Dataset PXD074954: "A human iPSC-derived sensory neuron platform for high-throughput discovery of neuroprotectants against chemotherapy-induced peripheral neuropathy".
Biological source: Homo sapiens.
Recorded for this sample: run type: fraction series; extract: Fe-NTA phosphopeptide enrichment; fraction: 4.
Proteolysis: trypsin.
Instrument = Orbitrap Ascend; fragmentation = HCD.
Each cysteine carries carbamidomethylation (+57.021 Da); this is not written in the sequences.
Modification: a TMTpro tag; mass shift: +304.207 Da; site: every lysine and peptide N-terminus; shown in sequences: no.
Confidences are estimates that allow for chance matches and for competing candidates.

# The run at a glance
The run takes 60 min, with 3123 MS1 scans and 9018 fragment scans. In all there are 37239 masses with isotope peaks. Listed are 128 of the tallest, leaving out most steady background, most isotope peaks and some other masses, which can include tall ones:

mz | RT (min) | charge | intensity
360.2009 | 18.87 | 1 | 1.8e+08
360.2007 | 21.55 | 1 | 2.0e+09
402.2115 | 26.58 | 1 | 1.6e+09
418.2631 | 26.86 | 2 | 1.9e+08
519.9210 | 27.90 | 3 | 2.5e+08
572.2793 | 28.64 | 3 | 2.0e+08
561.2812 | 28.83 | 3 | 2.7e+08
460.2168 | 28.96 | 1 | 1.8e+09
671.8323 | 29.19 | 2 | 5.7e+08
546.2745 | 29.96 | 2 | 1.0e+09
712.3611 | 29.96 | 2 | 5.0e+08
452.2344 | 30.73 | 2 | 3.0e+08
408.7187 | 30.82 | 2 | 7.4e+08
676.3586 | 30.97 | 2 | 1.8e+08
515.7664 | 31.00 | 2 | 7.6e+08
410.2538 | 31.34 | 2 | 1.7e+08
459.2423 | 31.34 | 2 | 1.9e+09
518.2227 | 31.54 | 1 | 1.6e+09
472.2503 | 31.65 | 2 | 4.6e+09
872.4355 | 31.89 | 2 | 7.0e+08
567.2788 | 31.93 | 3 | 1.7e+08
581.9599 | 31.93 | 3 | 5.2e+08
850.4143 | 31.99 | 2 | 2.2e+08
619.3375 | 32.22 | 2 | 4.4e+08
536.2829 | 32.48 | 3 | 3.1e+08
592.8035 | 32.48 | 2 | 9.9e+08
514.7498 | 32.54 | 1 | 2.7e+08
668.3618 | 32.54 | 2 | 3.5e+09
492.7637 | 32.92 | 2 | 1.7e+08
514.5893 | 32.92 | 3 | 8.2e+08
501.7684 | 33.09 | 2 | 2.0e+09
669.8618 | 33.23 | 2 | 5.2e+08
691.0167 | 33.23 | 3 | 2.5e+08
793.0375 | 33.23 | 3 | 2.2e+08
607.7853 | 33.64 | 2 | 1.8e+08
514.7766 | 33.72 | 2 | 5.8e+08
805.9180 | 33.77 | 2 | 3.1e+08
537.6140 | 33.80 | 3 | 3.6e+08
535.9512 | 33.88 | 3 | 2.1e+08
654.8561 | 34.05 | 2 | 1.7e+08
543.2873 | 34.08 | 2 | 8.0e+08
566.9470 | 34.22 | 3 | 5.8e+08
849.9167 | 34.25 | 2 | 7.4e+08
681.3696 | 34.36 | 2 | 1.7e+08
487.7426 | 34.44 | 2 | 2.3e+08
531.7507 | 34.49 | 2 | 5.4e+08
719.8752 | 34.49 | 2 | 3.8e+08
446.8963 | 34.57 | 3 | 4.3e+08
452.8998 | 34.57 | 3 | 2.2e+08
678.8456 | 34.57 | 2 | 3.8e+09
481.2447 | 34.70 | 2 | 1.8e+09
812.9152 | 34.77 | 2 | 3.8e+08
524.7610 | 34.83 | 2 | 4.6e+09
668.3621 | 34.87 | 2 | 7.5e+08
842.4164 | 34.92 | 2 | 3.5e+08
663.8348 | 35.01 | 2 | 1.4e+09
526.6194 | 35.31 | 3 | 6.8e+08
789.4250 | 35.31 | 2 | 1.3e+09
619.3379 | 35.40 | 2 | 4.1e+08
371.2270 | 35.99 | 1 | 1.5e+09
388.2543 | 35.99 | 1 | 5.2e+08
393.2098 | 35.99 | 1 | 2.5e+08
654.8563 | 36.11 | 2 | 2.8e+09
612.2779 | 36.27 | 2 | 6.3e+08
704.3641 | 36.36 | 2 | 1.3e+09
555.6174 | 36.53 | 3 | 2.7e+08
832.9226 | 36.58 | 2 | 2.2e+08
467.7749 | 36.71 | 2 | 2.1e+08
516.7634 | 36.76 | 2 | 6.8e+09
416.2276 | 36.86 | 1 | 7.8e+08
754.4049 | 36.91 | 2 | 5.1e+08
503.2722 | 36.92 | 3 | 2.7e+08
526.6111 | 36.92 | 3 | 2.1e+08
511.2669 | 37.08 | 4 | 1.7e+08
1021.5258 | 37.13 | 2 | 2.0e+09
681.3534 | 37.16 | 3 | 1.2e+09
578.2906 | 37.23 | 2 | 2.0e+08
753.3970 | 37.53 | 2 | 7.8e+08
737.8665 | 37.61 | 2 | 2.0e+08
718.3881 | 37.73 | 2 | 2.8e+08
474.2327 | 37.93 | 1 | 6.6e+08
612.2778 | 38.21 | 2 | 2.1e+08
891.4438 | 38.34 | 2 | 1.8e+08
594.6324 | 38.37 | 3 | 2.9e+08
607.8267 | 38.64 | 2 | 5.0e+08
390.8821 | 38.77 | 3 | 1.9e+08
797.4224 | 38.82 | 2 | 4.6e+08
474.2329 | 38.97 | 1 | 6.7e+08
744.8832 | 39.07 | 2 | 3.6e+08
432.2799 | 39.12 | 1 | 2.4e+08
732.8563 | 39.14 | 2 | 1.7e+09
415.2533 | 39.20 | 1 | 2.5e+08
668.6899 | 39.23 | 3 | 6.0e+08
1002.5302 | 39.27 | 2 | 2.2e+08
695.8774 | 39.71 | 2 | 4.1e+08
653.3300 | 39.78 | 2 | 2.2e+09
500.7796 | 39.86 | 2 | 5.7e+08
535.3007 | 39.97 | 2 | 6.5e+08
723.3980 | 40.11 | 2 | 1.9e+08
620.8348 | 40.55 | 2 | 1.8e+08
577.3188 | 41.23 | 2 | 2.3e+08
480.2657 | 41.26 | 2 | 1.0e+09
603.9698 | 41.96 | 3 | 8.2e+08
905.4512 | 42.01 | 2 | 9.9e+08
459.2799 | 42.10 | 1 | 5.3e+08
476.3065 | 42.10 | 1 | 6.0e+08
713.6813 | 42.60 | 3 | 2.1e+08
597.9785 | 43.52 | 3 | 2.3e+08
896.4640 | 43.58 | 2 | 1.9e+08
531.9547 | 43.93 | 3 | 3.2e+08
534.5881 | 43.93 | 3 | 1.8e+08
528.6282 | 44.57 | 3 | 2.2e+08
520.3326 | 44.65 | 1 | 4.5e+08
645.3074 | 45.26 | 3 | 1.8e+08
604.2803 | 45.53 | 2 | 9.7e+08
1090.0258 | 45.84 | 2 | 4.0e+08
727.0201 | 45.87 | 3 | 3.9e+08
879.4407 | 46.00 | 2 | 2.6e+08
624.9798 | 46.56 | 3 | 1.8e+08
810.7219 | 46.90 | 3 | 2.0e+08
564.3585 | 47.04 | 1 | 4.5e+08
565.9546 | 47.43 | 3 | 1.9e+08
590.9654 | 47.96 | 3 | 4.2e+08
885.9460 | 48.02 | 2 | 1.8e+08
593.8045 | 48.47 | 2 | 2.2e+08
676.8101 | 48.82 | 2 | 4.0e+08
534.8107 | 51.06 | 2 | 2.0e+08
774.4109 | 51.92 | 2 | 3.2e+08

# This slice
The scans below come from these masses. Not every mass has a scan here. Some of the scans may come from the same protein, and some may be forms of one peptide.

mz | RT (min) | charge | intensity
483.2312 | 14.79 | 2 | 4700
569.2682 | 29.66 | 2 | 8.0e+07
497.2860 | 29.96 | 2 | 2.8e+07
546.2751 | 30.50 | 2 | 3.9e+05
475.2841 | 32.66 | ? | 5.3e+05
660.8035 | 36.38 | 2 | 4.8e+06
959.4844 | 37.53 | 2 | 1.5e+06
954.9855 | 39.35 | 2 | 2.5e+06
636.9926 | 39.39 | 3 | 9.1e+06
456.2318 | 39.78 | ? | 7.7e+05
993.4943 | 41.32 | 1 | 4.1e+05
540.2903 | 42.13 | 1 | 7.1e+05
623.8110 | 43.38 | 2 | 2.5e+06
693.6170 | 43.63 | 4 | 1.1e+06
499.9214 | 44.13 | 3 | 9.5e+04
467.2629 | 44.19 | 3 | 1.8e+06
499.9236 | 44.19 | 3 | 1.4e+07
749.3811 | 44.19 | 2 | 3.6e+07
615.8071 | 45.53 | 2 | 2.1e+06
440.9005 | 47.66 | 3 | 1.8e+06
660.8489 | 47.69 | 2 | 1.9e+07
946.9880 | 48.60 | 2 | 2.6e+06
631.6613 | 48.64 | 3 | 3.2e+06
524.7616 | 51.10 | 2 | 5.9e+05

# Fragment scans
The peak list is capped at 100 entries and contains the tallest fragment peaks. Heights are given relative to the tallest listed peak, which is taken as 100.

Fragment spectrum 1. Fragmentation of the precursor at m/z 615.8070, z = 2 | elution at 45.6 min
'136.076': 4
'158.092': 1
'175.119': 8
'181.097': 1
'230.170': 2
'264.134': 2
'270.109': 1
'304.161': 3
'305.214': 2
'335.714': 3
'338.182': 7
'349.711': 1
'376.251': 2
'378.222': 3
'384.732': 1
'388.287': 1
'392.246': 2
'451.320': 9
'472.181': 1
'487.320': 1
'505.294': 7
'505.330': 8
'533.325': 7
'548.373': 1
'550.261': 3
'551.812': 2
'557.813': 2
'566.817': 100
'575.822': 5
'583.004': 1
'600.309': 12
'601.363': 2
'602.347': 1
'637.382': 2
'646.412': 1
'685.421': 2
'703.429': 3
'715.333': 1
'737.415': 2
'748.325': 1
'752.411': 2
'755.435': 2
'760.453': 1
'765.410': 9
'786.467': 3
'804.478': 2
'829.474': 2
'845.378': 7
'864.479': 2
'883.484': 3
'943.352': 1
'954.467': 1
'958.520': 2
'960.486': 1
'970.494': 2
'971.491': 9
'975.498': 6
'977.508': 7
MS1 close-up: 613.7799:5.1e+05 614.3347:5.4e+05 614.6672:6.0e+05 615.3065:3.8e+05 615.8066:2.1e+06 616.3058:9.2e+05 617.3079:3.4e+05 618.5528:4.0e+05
Assigned peaks:
m/z 175.119: y(1)
m/z 304.161: y(2)
m/z 533.325: b(2)
m/z 646.412: b(3)
m/z 703.429: b(4)
m/z 760.453: b(5)
m/z 158.092: y(1)-NH3
m/z 600.309: y(6)-H3PO4
m/z 715.333: y(7)-H3PO4
m/z 685.421: b(4)-H2O
m/z 829.474: b(6)-H3PO4
m/z 958.520: b(7)-H3PO4
m/z 505.330: a(2)
m/z 566.817: parent-H3PO4++
m/z 305.214: intact tag
Peptide: LDLGGS(ph)ER
Confidence: 95%
Alternatives: none
Protein: DENN domain-containing protein 1A (DENND1A, Q8TEH3)

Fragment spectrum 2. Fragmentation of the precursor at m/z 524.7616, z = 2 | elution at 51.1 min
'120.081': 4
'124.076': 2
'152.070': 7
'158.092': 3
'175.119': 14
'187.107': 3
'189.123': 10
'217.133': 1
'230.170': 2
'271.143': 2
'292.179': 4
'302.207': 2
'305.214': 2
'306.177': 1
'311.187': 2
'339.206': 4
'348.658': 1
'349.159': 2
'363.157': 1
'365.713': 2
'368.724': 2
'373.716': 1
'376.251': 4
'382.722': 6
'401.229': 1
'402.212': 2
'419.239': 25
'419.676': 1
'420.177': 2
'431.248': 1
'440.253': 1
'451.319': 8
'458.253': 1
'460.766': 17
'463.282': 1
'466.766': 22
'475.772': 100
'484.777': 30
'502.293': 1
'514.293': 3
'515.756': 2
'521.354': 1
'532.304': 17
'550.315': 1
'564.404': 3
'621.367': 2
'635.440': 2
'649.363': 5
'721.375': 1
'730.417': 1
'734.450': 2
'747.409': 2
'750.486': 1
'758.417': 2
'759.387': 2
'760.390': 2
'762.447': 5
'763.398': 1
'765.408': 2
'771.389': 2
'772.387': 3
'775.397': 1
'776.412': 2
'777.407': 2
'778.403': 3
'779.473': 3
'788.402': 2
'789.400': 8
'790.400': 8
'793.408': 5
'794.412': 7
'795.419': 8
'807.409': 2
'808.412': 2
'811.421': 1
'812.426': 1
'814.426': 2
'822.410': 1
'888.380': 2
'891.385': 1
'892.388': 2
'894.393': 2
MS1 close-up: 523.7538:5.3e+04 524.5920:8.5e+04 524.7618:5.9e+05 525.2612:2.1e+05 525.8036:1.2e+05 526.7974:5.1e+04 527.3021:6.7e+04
Assigned peaks: nothing assigned
Peptide: not identified

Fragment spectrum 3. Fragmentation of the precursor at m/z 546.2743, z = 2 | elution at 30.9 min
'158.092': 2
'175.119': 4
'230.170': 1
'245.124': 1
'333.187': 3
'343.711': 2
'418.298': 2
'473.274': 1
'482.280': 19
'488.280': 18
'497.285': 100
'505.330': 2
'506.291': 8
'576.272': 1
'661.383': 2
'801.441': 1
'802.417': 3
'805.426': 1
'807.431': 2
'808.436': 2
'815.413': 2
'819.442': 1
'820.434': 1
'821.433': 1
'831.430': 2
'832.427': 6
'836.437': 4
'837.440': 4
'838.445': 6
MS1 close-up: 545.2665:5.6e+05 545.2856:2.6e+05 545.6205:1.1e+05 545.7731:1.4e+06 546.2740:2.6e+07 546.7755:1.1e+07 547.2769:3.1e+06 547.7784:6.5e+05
Assigned peaks:
m/z 175.119: y(1)
m/z 333.187: y(3)
m/z 418.298: b(1)
m/z 505.330: b(2)
m/z 158.092: y(1)-NH3
m/z 245.124: y(2)-NH3
m/z 576.272: y(6)-H3PO4
m/z 661.383: b(4)-H3PO4
m/z 819.442: b(6)-H3PO4
m/z 497.285: parent-H3PO4++
Peptide: LSS(ph)SASR
Confidence: 40%
Alternatives: LSSS(ph)ASR - 40%; LS(ph)SSASR - 10%
The doubt is over which residue is modified.
Protein: YTH domain-containing protein 1 (YTHDC1, Q96MU7)

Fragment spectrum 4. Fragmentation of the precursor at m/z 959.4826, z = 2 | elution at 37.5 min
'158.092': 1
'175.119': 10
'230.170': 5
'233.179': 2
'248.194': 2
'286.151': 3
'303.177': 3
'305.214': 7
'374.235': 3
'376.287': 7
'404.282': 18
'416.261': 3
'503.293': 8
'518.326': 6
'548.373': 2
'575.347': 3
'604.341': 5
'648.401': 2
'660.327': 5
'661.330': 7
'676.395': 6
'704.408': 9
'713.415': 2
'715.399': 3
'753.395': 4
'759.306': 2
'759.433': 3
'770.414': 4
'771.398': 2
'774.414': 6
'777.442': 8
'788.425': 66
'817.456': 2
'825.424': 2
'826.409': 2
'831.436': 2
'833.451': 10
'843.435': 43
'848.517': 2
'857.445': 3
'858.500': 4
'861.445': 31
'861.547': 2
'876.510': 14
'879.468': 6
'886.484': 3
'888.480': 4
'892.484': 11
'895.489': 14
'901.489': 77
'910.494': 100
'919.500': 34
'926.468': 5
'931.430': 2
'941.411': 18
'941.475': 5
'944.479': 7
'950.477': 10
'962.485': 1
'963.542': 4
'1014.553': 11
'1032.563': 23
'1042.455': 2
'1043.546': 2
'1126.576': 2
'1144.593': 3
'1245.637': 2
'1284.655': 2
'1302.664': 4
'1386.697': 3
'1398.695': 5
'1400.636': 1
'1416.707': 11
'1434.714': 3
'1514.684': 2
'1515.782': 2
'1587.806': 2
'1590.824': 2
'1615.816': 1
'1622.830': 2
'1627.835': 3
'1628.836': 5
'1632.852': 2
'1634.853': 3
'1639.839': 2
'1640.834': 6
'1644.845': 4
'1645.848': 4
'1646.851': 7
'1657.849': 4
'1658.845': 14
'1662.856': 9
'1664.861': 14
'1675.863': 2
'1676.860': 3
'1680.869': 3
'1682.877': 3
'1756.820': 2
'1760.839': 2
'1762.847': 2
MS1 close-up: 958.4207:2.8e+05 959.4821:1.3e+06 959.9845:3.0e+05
Assigned peaks:
m/z 175.119: y(1)
m/z 303.177: y(2)
m/z 416.261: y(3)
m/z 503.293: y(4)
m/z 604.341: y(5)
m/z 788.425: y(7)
m/z 1042.455: y(9)
m/z 1400.636: y(13)
m/z 1514.684: y(14)
m/z 404.282: b(1)
m/z 518.326: b(2)
m/z 575.347: b(3)
m/z 676.395: b(4)
m/z 777.442: b(5)
m/z 876.510: b(6)
m/z 963.542: b(7)
m/z 158.092: y(1)-NH3
m/z 286.151: y(2)-NH3
m/z 770.414: y(7)-H2O
m/z 771.398: y(7)-NH3
m/z 857.445: y(8)-H3PO4
m/z 944.479: y(9)-H3PO4
m/z 1043.546: y(10)-H3PO4
m/z 1144.593: y(11)-H3PO4
m/z 1245.637: y(12)-H3PO4
m/z 1302.664: y(13)-H3PO4
m/z 1416.707: y(14)-H3PO4
m/z 759.433: b(5)-H2O
m/z 858.500: b(6)-H2O
m/z 1032.563: b(8)-H3PO4
m/z 376.287: a(1)
m/z 648.401: a(4)
m/z 848.517: a(6)
m/z 910.494: parent-H3PO4++
m/z 950.477: parent-H2O++
m/z 305.214: intact tag
Peptide: VNGTTVSS(ph)PSTSLQR
Confidence: 99%
Alternatives: none
Protein: Dystrophin (DMD, P11532)

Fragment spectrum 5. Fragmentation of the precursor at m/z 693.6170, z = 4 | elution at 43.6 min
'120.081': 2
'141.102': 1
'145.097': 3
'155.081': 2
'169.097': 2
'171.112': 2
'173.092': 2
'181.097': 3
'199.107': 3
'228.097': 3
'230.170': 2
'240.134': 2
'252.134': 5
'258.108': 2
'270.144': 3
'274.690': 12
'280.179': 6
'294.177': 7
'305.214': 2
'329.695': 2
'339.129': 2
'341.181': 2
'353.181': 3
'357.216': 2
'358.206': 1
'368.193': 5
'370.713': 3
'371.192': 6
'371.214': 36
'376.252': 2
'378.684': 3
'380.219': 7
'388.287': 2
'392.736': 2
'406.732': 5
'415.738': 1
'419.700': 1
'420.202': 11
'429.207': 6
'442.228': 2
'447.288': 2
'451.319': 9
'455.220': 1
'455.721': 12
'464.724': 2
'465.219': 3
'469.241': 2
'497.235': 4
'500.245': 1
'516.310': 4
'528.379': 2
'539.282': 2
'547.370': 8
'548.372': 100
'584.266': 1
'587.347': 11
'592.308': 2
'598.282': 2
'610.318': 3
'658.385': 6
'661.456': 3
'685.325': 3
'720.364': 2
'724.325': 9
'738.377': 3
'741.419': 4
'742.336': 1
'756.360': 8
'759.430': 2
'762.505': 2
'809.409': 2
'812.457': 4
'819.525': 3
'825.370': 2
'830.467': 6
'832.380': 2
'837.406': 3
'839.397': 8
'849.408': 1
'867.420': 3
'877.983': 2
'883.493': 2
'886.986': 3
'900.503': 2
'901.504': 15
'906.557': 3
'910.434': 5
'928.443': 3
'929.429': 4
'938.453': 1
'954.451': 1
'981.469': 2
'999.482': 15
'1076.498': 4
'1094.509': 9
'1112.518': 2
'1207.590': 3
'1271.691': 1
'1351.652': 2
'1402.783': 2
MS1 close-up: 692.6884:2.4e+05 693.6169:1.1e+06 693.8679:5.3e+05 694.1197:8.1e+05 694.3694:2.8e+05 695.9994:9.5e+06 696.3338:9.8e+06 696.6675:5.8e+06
Assigned peaks:
m/z 451.319: y(1)
m/z 548.372: y(2)
m/z 274.690: y(2)++
m/z 661.456: y(3)
m/z 762.505: y(4)
m/z 819.525: y(5)
m/z 906.557: y(6)
m/z 1402.783: y(11)
m/z 886.986: y(15)++
m/z 376.252: b(1)
m/z 447.288: b(2)
m/z 685.325: b(4)
m/z 756.360: b(5)
m/z 928.443: b(7)
m/z 999.482: b(8)
m/z 877.983: y(15)-H2O++
m/z 516.310: b(3)-H3PO4
m/z 587.347: b(4)-H3PO4
m/z 658.385: b(5)-H3PO4
m/z 759.430: b(6)-H3PO4
m/z 839.397: b(6)-H2O
m/z 830.467: b(7)-H3PO4
m/z 910.434: b(7)-H2O
m/z 901.504: b(8)-H3PO4
m/z 981.469: b(8)-H2O
m/z 1271.691: b(12)-H3PO4
m/z 1351.652: b(12)-H2O
m/z 141.102: internal AP-CO
m/z 145.097: internal AT-CO
m/z 155.081: internal AT-H2O
m/z 169.097: internal AP
m/z 171.112: internal PT-CO
m/z 173.092: internal AT
m/z 181.097: internal PT-H2O
m/z 199.107: internal PT
m/z 240.134: internal AAP
m/z 252.134: internal APT-H2O
m/z 258.108: internal QE
m/z 270.144: internal APT
m/z 341.181: internal TAAP
m/z 368.193: internal PAAQ
m/z 371.192: internal PTAT
m/z 497.235: internal PAAQE
m/z 539.282: internal PTATPA
m/z 584.266: internal PAAQES
m/z 305.214: intact tag
Peptide: AAS(ph)AATAAPTATPAAQESGTIPK
Confidence: 99%
Alternatives: none
Protein: Alkyldihydroxyacetonephosphate synthase, peroxisomal (AGPS, O00116)

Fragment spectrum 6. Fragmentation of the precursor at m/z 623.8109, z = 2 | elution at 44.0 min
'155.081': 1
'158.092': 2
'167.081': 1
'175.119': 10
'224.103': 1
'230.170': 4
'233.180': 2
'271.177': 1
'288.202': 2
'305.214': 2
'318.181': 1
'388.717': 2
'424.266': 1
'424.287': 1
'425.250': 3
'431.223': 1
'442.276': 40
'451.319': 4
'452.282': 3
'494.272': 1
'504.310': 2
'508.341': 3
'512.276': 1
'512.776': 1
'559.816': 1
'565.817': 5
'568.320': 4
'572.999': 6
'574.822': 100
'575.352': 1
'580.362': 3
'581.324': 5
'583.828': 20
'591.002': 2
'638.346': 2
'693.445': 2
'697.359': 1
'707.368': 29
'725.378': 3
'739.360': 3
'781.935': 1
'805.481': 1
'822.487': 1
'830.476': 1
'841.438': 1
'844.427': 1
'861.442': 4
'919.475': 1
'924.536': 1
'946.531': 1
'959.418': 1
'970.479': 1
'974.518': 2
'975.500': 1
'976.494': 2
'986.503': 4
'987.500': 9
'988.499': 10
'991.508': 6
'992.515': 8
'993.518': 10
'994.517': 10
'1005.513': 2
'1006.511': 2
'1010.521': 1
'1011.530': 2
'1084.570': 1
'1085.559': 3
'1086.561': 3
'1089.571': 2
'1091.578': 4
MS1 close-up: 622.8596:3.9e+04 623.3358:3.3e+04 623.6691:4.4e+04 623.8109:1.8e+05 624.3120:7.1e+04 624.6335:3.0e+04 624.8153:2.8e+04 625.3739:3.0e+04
Assigned peaks:
m/z 175.119: y(1)
m/z 288.202: y(2)
m/z 442.276: y(4)
m/z 452.282: b(1)
m/z 581.324: b(2)
m/z 638.346: b(3)
m/z 959.418: b(6)
m/z 158.092: y(1)-NH3
m/z 271.177: y(2)-NH3
m/z 424.266: y(4)-H2O
m/z 425.250: y(4)-NH3
m/z 568.320: y(6)-H3PO4
m/z 697.359: y(7)-H3PO4
m/z 707.368: b(4)-H3PO4
m/z 861.442: b(6)-H3PO4
m/z 974.518: b(7)-H3PO4
m/z 424.287: a(1)
m/z 574.822: parent-H3PO4++
m/z 155.081: internal PG
m/z 305.214: intact tag
Peptide: FEGS(ph)PGLR
Confidence: 99%
Alternatives: none
Protein: Pre-mRNA cleavage complex 2 protein Pcf11 (PCF11, O94913)

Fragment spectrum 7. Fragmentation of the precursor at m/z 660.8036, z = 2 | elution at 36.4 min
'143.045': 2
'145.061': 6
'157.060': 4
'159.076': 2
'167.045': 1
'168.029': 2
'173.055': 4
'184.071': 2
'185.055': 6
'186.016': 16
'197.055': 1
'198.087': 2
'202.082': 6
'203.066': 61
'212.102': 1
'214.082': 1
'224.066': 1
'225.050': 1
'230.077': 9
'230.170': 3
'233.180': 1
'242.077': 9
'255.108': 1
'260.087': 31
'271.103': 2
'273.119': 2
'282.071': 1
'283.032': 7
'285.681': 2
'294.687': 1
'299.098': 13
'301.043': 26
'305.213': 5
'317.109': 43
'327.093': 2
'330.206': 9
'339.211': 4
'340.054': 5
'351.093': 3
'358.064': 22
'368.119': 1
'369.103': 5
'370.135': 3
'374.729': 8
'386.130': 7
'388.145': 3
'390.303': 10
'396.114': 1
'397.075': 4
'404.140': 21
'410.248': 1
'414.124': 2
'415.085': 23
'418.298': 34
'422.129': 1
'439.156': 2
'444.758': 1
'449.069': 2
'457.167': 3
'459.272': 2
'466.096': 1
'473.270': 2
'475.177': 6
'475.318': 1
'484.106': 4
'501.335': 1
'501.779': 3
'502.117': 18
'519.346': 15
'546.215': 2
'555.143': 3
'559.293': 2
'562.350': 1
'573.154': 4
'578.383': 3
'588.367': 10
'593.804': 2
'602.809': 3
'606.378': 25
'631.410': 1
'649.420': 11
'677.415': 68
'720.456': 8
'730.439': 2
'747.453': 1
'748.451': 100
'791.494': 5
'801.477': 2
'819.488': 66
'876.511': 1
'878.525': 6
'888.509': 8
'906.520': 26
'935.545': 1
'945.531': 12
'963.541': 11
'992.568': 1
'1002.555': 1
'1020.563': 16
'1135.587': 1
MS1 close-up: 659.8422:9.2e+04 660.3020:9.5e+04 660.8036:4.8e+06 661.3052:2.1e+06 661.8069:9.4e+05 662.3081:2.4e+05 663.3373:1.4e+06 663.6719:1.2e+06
Assigned peaks:
m/z 186.016: y(1)
m/z 301.043: y(2)
m/z 358.064: y(3)
m/z 415.085: y(4)
m/z 502.117: y(5)
m/z 573.154: y(6)
m/z 418.298: b(1)
m/z 519.346: b(2)
m/z 606.378: b(3)
m/z 677.415: b(4)
m/z 748.451: b(5)
m/z 819.488: b(6)
m/z 906.520: b(7)
m/z 963.541: b(8)
m/z 1020.563: b(9)
m/z 1135.587: b(10)
m/z 203.066: y(2)-H3PO4
m/z 283.032: y(2)-H2O
m/z 260.087: y(3)-H3PO4
m/z 340.054: y(3)-H2O
m/z 317.109: y(4)-H3PO4
m/z 397.075: y(4)-H2O
m/z 404.140: y(5)-H3PO4
m/z 484.106: y(5)-H2O
m/z 475.177: y(6)-H3PO4
m/z 555.143: y(6)-H2O
m/z 546.215: y(7)-H3PO4
m/z 501.335: b(2)-H2O
m/z 588.367: b(3)-H2O
m/z 730.439: b(5)-H2O
m/z 801.477: b(6)-H2O
m/z 888.509: b(7)-H2O
m/z 945.531: b(8)-H2O
m/z 1002.555: b(9)-H2O
m/z 390.303: a(1)
m/z 578.383: a(3)
m/z 649.420: a(4)
m/z 720.456: a(5)
m/z 791.494: a(6)
m/z 878.525: a(7)
m/z 935.545: a(8)
m/z 992.568: a(9)
m/z 145.061: internal SG
m/z 159.076: internal SA
m/z 173.055: internal GD
m/z 184.071: internal SGG-H2O
m/z 202.082: internal SGG
m/z 230.077: internal GGD
m/z 273.119: internal ASGG
m/z 305.213: intact tag
Peptide: ITSAAASGGDS(ph)
Confidence: 99%
Alternatives: none
Protein: GRAM domain-containing protein 4 (GRAMD4, Q6IC98)

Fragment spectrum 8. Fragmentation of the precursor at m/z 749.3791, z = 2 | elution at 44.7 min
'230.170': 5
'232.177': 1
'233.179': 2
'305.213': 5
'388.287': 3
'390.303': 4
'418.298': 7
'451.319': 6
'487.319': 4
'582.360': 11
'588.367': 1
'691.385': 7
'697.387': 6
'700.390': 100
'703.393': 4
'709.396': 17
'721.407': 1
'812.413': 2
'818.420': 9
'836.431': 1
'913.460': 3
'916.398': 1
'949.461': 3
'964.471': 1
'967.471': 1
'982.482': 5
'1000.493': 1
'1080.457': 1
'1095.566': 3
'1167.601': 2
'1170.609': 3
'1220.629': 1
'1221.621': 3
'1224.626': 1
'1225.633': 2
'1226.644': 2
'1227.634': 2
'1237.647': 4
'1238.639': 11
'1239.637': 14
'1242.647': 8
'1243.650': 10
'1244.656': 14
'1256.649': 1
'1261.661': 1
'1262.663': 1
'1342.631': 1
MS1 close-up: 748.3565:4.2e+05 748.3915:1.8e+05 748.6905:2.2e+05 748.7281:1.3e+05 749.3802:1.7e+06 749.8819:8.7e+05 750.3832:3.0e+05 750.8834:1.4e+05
Assigned peaks:
m/z 451.319: y(1)
m/z 582.360: y(2)
m/z 697.387: y(3)
m/z 812.413: y(4)
m/z 913.460: y(5)
m/z 1080.457: y(6)
m/z 418.298: b(1)
m/z 916.398: b(5)
m/z 982.482: y(6)-H3PO4
m/z 487.319: b(2)-H3PO4
m/z 588.367: b(3)-H3PO4
m/z 703.393: b(4)-H3PO4
m/z 818.420: b(5)-H3PO4
m/z 949.461: b(6)-H3PO4
m/z 390.303: a(1)
m/z 700.390: parent-H3PO4++
m/z 305.213: intact tag
Peptide: IS(ph)TDDMK
Confidence: 95%
Alternatives: none
Protein: Ephrin type-A receptor 3 (EPHA3, P29320)

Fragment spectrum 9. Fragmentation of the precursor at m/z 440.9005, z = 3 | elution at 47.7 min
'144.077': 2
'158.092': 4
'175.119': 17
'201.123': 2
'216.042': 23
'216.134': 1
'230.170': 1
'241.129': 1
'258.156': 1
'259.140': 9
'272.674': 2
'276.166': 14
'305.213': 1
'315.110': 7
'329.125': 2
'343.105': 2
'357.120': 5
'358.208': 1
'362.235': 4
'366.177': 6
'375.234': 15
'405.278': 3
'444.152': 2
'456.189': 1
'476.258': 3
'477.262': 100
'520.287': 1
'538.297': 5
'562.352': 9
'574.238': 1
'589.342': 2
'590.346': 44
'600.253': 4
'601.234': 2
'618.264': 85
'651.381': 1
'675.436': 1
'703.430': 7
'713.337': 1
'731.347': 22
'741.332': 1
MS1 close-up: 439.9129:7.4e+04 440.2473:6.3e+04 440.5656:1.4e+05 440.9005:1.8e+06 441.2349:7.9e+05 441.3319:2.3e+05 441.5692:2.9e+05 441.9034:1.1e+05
Assigned peaks:
m/z 175.119: y(1)
m/z 276.166: y(2)
m/z 375.234: y(3)
m/z 618.264: y(4)
m/z 731.347: y(5)
m/z 366.177: y(5)++
m/z 362.235: b(1)
m/z 477.262: b(2)
m/z 590.346: b(3)
m/z 703.430: b(4)
m/z 158.092: y(1)-NH3
m/z 258.156: y(2)-H2O
m/z 259.140: y(2)-NH3
m/z 358.208: y(3)-NH3
m/z 600.253: y(4)-H2O
m/z 601.234: y(4)-NH3
m/z 713.337: y(5)-H2O
m/z 562.352: a(3)
m/z 675.436: a(4)
m/z 201.123: internal VT
m/z 315.110: internal Y(ph)V-CO
m/z 329.125: internal IY(ph)-CO
m/z 343.105: internal Y(ph)V
m/z 357.120: internal IY(ph)
m/z 444.152: internal Y(ph)VT
m/z 456.189: internal IY(ph)V
m/z 216.042: imm(Y(ph))
m/z 305.213: intact tag
Peptide: GDIIY(ph)VTR
Confidence: 99%
Alternatives: none
Protein: Rho guanine nucleotide exchange factor 6 (ARHGEF6, Q15052)

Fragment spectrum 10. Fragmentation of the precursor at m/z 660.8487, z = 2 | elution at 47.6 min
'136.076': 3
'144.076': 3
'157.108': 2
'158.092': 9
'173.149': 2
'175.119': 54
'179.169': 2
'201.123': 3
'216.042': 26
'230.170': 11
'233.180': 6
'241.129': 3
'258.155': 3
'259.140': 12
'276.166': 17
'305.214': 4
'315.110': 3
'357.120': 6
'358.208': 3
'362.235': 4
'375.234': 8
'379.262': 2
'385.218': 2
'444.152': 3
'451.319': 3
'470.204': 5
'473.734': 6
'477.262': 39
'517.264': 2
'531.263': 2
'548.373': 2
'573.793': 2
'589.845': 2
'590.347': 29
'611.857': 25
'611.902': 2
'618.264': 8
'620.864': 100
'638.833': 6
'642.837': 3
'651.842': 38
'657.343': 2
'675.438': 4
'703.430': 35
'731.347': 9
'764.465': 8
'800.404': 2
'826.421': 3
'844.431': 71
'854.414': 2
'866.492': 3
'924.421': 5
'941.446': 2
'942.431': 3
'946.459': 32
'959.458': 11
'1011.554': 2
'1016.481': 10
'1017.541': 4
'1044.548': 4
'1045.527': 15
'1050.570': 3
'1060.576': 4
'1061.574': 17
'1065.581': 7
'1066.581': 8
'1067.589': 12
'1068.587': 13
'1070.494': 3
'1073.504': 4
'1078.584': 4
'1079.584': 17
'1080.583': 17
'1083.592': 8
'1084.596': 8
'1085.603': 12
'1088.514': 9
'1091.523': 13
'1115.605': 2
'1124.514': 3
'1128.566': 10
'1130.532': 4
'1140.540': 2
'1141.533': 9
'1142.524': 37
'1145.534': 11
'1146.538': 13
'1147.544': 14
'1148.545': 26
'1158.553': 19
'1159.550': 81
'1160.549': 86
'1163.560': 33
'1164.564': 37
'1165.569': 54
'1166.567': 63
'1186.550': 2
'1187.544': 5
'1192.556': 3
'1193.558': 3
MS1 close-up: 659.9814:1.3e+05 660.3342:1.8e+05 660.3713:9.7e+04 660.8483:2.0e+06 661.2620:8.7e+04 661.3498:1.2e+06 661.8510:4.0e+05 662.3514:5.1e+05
Same neutral mass as scan 9, at another charge and at about the same time. Shared peaks include that scan's b(2), b(3), b(4), y(1), y(2), y(3), y(4) and y(5).
Assigned peaks:
m/z 175.119: y(1)
m/z 276.166: y(2)
m/z 375.234: y(3)
m/z 618.264: y(4)
m/z 731.347: y(5)
m/z 844.431: y(6)
m/z 959.458: y(7)
m/z 362.235: b(1)
m/z 477.262: b(2)
m/z 590.347: b(3)
m/z 703.430: b(4)
m/z 946.459: b(5)
m/z 1045.527: b(6)
m/z 157.108: y(1)-H2O
m/z 158.092: y(1)-NH3
m/z 258.155: y(2)-H2O
m/z 259.140: y(2)-NH3
m/z 358.208: y(3)-NH3
m/z 826.421: y(6)-H2O
m/z 941.446: y(7)-H2O
m/z 942.431: y(7)-NH3
m/z 1128.566: b(7)-H2O
m/z 675.438: a(4)
m/z 611.857: parent-H3PO4++
m/z 651.842: parent-H2O++
m/z 444.152: internal Y(ph)VT
m/z 470.204: internal IIY(ph)
m/z 136.076: imm(Y)
m/z 216.042: imm(Y(ph))
m/z 305.214: intact tag
Peptide: GDIIY(ph)VTR
Confidence: 99%
Alternatives: none
Protein: Rho guanine nucleotide exchange factor 6 (ARHGEF6, Q15052)

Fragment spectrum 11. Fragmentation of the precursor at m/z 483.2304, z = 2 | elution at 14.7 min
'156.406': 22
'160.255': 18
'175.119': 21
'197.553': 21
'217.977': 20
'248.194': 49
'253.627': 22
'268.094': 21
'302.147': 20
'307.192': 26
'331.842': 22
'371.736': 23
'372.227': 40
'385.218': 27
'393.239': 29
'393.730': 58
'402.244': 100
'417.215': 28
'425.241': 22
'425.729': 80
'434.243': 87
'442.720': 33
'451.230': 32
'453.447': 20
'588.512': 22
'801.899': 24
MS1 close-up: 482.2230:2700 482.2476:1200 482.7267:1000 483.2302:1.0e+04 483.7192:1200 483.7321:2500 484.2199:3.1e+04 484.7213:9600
Assigned peaks: nothing assigned
Peptide: unassigned

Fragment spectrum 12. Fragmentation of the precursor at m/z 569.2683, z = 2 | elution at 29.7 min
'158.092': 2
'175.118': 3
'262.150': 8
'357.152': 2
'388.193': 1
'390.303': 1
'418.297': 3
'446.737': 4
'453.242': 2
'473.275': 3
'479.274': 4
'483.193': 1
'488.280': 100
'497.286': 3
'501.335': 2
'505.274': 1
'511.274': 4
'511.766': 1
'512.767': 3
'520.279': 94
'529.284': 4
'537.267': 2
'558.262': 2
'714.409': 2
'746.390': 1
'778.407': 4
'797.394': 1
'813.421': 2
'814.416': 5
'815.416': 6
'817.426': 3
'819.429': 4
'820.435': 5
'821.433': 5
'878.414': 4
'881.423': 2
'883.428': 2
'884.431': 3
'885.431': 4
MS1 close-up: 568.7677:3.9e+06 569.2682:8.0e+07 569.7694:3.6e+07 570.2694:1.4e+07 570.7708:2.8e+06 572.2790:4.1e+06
Assigned peaks:
m/z 175.118: y(1)
m/z 262.150: y(2)
m/z 418.297: b(1)
m/z 158.092: y(1)-NH3
m/z 388.193: y(4)-H3PO4
m/z 501.335: b(2)-CH4SO
m/z 778.407: b(5)-H3PO4
m/z 390.303: a(1)
m/z 520.279: parent-H3PO4++
m/z 537.267: parent-CH4SO++
Peptide: LM(ox)SGS(ph)SR
Confidence: 70%
Alternatives: LM(ox)S(ph)GSSR - 25%
The doubt is over which residue is modified.
Protein: FERM domain-containing protein 5 (FRMD5, Q7Z6J6)

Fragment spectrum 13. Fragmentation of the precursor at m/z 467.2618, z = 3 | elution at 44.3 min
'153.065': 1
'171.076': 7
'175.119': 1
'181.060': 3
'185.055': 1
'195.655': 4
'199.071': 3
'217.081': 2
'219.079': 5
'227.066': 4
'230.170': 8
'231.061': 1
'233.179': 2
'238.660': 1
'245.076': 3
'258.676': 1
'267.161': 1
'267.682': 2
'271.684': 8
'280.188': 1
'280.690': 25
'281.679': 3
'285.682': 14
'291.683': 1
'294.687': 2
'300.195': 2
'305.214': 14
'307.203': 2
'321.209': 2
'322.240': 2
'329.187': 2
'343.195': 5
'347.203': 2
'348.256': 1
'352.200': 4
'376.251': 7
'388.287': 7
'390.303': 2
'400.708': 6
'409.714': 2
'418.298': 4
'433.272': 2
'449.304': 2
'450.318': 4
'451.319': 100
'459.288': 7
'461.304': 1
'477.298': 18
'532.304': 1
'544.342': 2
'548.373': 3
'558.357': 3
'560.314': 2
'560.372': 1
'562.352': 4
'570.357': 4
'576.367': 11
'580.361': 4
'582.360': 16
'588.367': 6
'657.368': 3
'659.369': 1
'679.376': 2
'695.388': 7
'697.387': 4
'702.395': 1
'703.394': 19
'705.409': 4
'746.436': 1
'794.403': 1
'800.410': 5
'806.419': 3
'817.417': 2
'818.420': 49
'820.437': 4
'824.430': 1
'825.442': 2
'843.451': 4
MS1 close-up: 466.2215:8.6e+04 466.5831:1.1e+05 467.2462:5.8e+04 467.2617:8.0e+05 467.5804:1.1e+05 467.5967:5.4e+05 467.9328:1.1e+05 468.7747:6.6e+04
Relative to scan 8, this peptide measures about 97.98 Da lighter. The peaks in common include scan 8's b(1), y(1), y(2) and y(3). Moved by the same mass: that scan's b(5) to 818.420.
Assigned peaks:
m/z 451.319: y(1)
m/z 582.360: y(2)
m/z 291.683: y(2)++
m/z 697.387: y(3)
m/z 418.298: b(1)
m/z 588.367: b(3)
m/z 703.394: b(4)
m/z 818.420: b(5)
m/z 679.376: y(3)-H2O
m/z 794.403: y(4)-H2O
m/z 570.357: b(3)-H2O
m/z 800.410: b(5)-H2O
m/z 390.303: a(1)
m/z 560.372: a(3)
m/z 153.065: internal S(-h2o)T-H2O
m/z 171.076: internal S(-h2o)T
m/z 199.071: internal TD-H2O
m/z 217.081: internal TD
m/z 231.061: internal DD
m/z 305.214: intact tag
Peptide: IS(-h2o)TDDMK
Confidence: 60%
Alternatives: IST(-h2o)DDMK - 30%
The doubt is over which residue is modified.
Protein: Ephrin type-A receptor 3 (EPHA3, P29320)

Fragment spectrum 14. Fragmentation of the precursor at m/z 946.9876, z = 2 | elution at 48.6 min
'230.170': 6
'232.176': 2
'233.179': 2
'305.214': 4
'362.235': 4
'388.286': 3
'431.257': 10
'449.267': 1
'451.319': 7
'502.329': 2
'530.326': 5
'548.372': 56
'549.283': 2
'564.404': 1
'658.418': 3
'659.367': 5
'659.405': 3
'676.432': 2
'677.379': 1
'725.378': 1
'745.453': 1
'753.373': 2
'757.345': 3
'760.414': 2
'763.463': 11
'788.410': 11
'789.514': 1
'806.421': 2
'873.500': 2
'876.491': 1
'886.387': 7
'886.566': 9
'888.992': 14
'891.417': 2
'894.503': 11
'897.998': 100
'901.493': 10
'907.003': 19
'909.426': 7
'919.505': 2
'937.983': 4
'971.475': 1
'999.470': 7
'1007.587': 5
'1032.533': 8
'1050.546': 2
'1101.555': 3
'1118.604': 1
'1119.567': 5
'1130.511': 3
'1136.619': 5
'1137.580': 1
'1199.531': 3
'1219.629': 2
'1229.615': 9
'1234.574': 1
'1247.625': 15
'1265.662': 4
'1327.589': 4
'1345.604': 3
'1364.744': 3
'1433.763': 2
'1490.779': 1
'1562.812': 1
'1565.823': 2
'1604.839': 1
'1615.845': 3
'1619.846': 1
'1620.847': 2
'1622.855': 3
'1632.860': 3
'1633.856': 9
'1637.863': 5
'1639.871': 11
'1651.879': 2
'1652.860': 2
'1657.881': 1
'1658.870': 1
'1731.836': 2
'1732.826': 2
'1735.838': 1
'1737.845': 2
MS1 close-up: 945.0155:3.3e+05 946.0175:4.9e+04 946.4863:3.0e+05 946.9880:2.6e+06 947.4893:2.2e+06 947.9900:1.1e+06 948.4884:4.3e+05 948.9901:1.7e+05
Assigned peaks:
m/z 451.319: y(1)
m/z 548.372: y(2)
m/z 676.432: y(3)
m/z 763.463: y(4)
m/z 894.503: y(5)
m/z 1007.587: y(6)
m/z 1136.619: y(7)
m/z 1265.662: y(8)
m/z 1364.744: y(9)
m/z 362.235: b(1)
m/z 757.345: b(4)
m/z 886.387: b(5)
m/z 999.470: b(6)
m/z 1130.511: b(7)
m/z 1345.604: b(9)
m/z 658.418: y(3)-H2O
m/z 659.405: y(3)-NH3
m/z 745.453: y(4)-H2O
m/z 876.491: y(5)-H2O
m/z 1433.763: y(10)-H3PO4
m/z 431.257: b(2)-H3PO4
m/z 530.326: b(3)-H3PO4
m/z 659.367: b(4)-H3PO4
m/z 788.410: b(5)-H3PO4
m/z 901.493: b(6)-H3PO4
m/z 1032.533: b(7)-H3PO4
m/z 1119.567: b(8)-H3PO4
m/z 1199.531: b(8)-H2O
m/z 1247.625: b(9)-H3PO4
m/z 1327.589: b(9)-H2O
m/z 971.475: a(6)
m/z 897.998: parent-H3PO4++
m/z 937.983: parent-H2O++
m/z 305.214: intact tag
Peptide: GS(ph)VEEIMSQPK
Confidence: 99%
Alternatives: none
Protein: Testis-expressed protein 2 (TEX2, Q8IWB9)

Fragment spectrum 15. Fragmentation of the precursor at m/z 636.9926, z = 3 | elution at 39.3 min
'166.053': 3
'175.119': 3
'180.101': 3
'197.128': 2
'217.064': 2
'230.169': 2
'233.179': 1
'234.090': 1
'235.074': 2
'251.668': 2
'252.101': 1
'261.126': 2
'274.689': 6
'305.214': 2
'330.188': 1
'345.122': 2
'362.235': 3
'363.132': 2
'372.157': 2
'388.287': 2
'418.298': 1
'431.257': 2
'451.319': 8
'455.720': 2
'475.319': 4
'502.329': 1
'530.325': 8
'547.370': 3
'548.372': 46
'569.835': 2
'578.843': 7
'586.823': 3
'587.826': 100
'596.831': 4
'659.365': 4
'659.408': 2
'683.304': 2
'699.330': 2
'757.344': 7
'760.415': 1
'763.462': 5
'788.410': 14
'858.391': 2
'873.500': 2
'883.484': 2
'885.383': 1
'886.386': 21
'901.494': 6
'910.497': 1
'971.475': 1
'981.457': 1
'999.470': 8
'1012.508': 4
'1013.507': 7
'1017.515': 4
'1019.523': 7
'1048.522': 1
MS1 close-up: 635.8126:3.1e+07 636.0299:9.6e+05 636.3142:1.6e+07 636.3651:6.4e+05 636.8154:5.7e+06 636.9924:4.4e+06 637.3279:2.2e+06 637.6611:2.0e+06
Against scan 14, the neutral mass is about 16.00 Da heavier. Recurring here: scan 14's b(1), b(4), b(5), b(6), y(1), y(2) and y(4). Shifted by that mass: that scan's y(5) to 910.497.
Assigned peaks:
m/z 451.319: y(1)
m/z 548.372: y(2)
m/z 274.689: y(2)++
m/z 763.462: y(4)
m/z 910.497: y(5)
m/z 362.235: b(1)
m/z 757.344: b(4)
m/z 886.386: b(5)
m/z 999.470: b(6)
m/z 659.408: y(3)-NH3
m/z 431.257: b(2)-H3PO4
m/z 530.325: b(3)-H3PO4
m/z 659.365: b(4)-H3PO4
m/z 788.410: b(5)-H3PO4
m/z 901.494: b(6)-H3PO4
m/z 981.457: b(6)-H2O
m/z 1048.522: b(7)-H3PO4
m/z 858.391: a(5)
m/z 971.475: a(6)
m/z 217.064: internal M(ox)S-H2O
m/z 235.074: internal M(ox)S
m/z 261.126: internal IM(ox)
m/z 345.122: internal M(ox)SQ-H2O
m/z 363.132: internal M(ox)SQ
m/z 305.214: intact tag
Peptide: GS(ph)VEEIM(ox)SQPK
Confidence: 99%
Alternatives: none
Protein: Testis-expressed protein 2 (TEX2, Q8IWB9)

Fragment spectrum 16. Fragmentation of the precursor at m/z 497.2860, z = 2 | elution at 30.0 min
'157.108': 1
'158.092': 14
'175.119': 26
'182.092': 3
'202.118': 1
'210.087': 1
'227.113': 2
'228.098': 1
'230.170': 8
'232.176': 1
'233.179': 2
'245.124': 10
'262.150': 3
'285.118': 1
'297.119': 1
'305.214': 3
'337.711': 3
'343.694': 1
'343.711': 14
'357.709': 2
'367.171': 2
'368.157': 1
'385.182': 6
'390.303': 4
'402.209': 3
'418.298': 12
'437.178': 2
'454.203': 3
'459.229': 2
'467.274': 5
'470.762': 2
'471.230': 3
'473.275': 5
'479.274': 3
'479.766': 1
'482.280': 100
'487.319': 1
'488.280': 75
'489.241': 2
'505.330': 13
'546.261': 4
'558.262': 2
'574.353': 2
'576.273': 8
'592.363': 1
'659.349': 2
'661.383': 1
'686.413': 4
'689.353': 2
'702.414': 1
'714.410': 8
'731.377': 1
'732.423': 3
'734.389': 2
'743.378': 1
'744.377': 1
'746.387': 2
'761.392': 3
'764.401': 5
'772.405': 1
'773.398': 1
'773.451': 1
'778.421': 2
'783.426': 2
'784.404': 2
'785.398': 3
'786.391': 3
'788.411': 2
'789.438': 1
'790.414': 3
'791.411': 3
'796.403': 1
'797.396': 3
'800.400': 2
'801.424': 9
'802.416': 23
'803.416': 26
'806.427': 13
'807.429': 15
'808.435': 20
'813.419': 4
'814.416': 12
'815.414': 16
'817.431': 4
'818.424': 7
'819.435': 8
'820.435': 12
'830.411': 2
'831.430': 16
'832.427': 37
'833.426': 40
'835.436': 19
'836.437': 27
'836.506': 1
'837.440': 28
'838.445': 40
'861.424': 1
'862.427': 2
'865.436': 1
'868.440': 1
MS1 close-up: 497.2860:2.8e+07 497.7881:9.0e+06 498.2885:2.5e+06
Assigned peaks:
m/z 175.119: y(1)
m/z 262.150: y(2)
m/z 402.209: y(4)
m/z 489.241: y(5)
m/z 245.124: y(5)++
m/z 576.273: y(6)
m/z 418.298: b(1)
m/z 505.330: b(2)
m/z 592.363: b(3)
m/z 661.383: b(4)
m/z 732.423: b(5)
m/z 157.108: y(1)-H2O
m/z 158.092: y(1)-NH3
m/z 385.182: y(4)-NH3
m/z 471.230: y(5)-H2O
m/z 558.262: y(6)-H2O
m/z 487.319: b(2)-H2O
m/z 574.353: b(3)-H2O
m/z 714.410: b(5)-H2O
m/z 390.303: a(1)
m/z 488.280: parent-H2O++
m/z 210.087: internal SS(-h2o)A-H2O
m/z 228.098: internal SS(-h2o)A
m/z 305.214: intact tag
Peptide: LSSS(-h2o)ASR
Confidence: 90%
Alternatives: none
Protein: YTH domain-containing protein 1 (YTHDC1, Q96MU7)

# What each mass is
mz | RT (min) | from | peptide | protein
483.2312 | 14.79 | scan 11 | no label | -
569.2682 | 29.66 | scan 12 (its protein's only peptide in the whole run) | LM(ox)SGS(ph)SR (site uncertain) | FRMD5 (rests on one peptide)
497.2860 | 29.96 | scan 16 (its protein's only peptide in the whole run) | LSSS(-h2o)ASR | YTHDC1 (rests on one peptide)
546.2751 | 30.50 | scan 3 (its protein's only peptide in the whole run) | LSS(ph)SASR (site uncertain) | YTHDC1 (rests on one peptide)
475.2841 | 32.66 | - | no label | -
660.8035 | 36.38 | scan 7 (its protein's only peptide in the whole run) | ITSAAASGGDS(ph) | GRAMD4 (rests on one peptide)
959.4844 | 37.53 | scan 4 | VNGTTVSS(ph)PSTSLQR | DMD
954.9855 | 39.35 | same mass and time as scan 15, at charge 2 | GS(ph)VEEIM(ox)SQPK | TEX2
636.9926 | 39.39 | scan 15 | GS(ph)VEEIM(ox)SQPK | TEX2
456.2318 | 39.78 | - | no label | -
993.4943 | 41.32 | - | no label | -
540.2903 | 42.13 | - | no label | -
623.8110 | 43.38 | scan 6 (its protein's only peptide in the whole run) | FEGS(ph)PGLR | PCF11 (rests on one peptide)
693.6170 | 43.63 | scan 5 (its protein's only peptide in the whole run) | AAS(ph)AATAAPTATPAAQESGTIPK | AGPS (rests on one peptide)
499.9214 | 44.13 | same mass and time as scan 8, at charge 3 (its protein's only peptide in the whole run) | IS(ph)TDDMK | EPHA3 (rests on one peptide)
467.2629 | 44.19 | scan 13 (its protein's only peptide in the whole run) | IS(-h2o)TDDMK (site uncertain) | EPHA3 (rests on one peptide)
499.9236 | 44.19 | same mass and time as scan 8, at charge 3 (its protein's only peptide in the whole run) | IS(ph)TDDMK | EPHA3 (rests on one peptide)
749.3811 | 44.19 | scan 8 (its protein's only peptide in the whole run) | IS(ph)TDDMK | EPHA3 (rests on one peptide)
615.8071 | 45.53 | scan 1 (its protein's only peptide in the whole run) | LDLGGS(ph)ER | DENND1A (rests on one peptide)
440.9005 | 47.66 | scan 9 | GDIIY(ph)VTR | ARHGEF6
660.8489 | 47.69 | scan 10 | GDIIY(ph)VTR | ARHGEF6
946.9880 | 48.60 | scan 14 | GS(ph)VEEIMSQPK | TEX2
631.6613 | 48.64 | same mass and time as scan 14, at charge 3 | GS(ph)VEEIMSQPK | TEX2
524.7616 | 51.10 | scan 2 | no label | -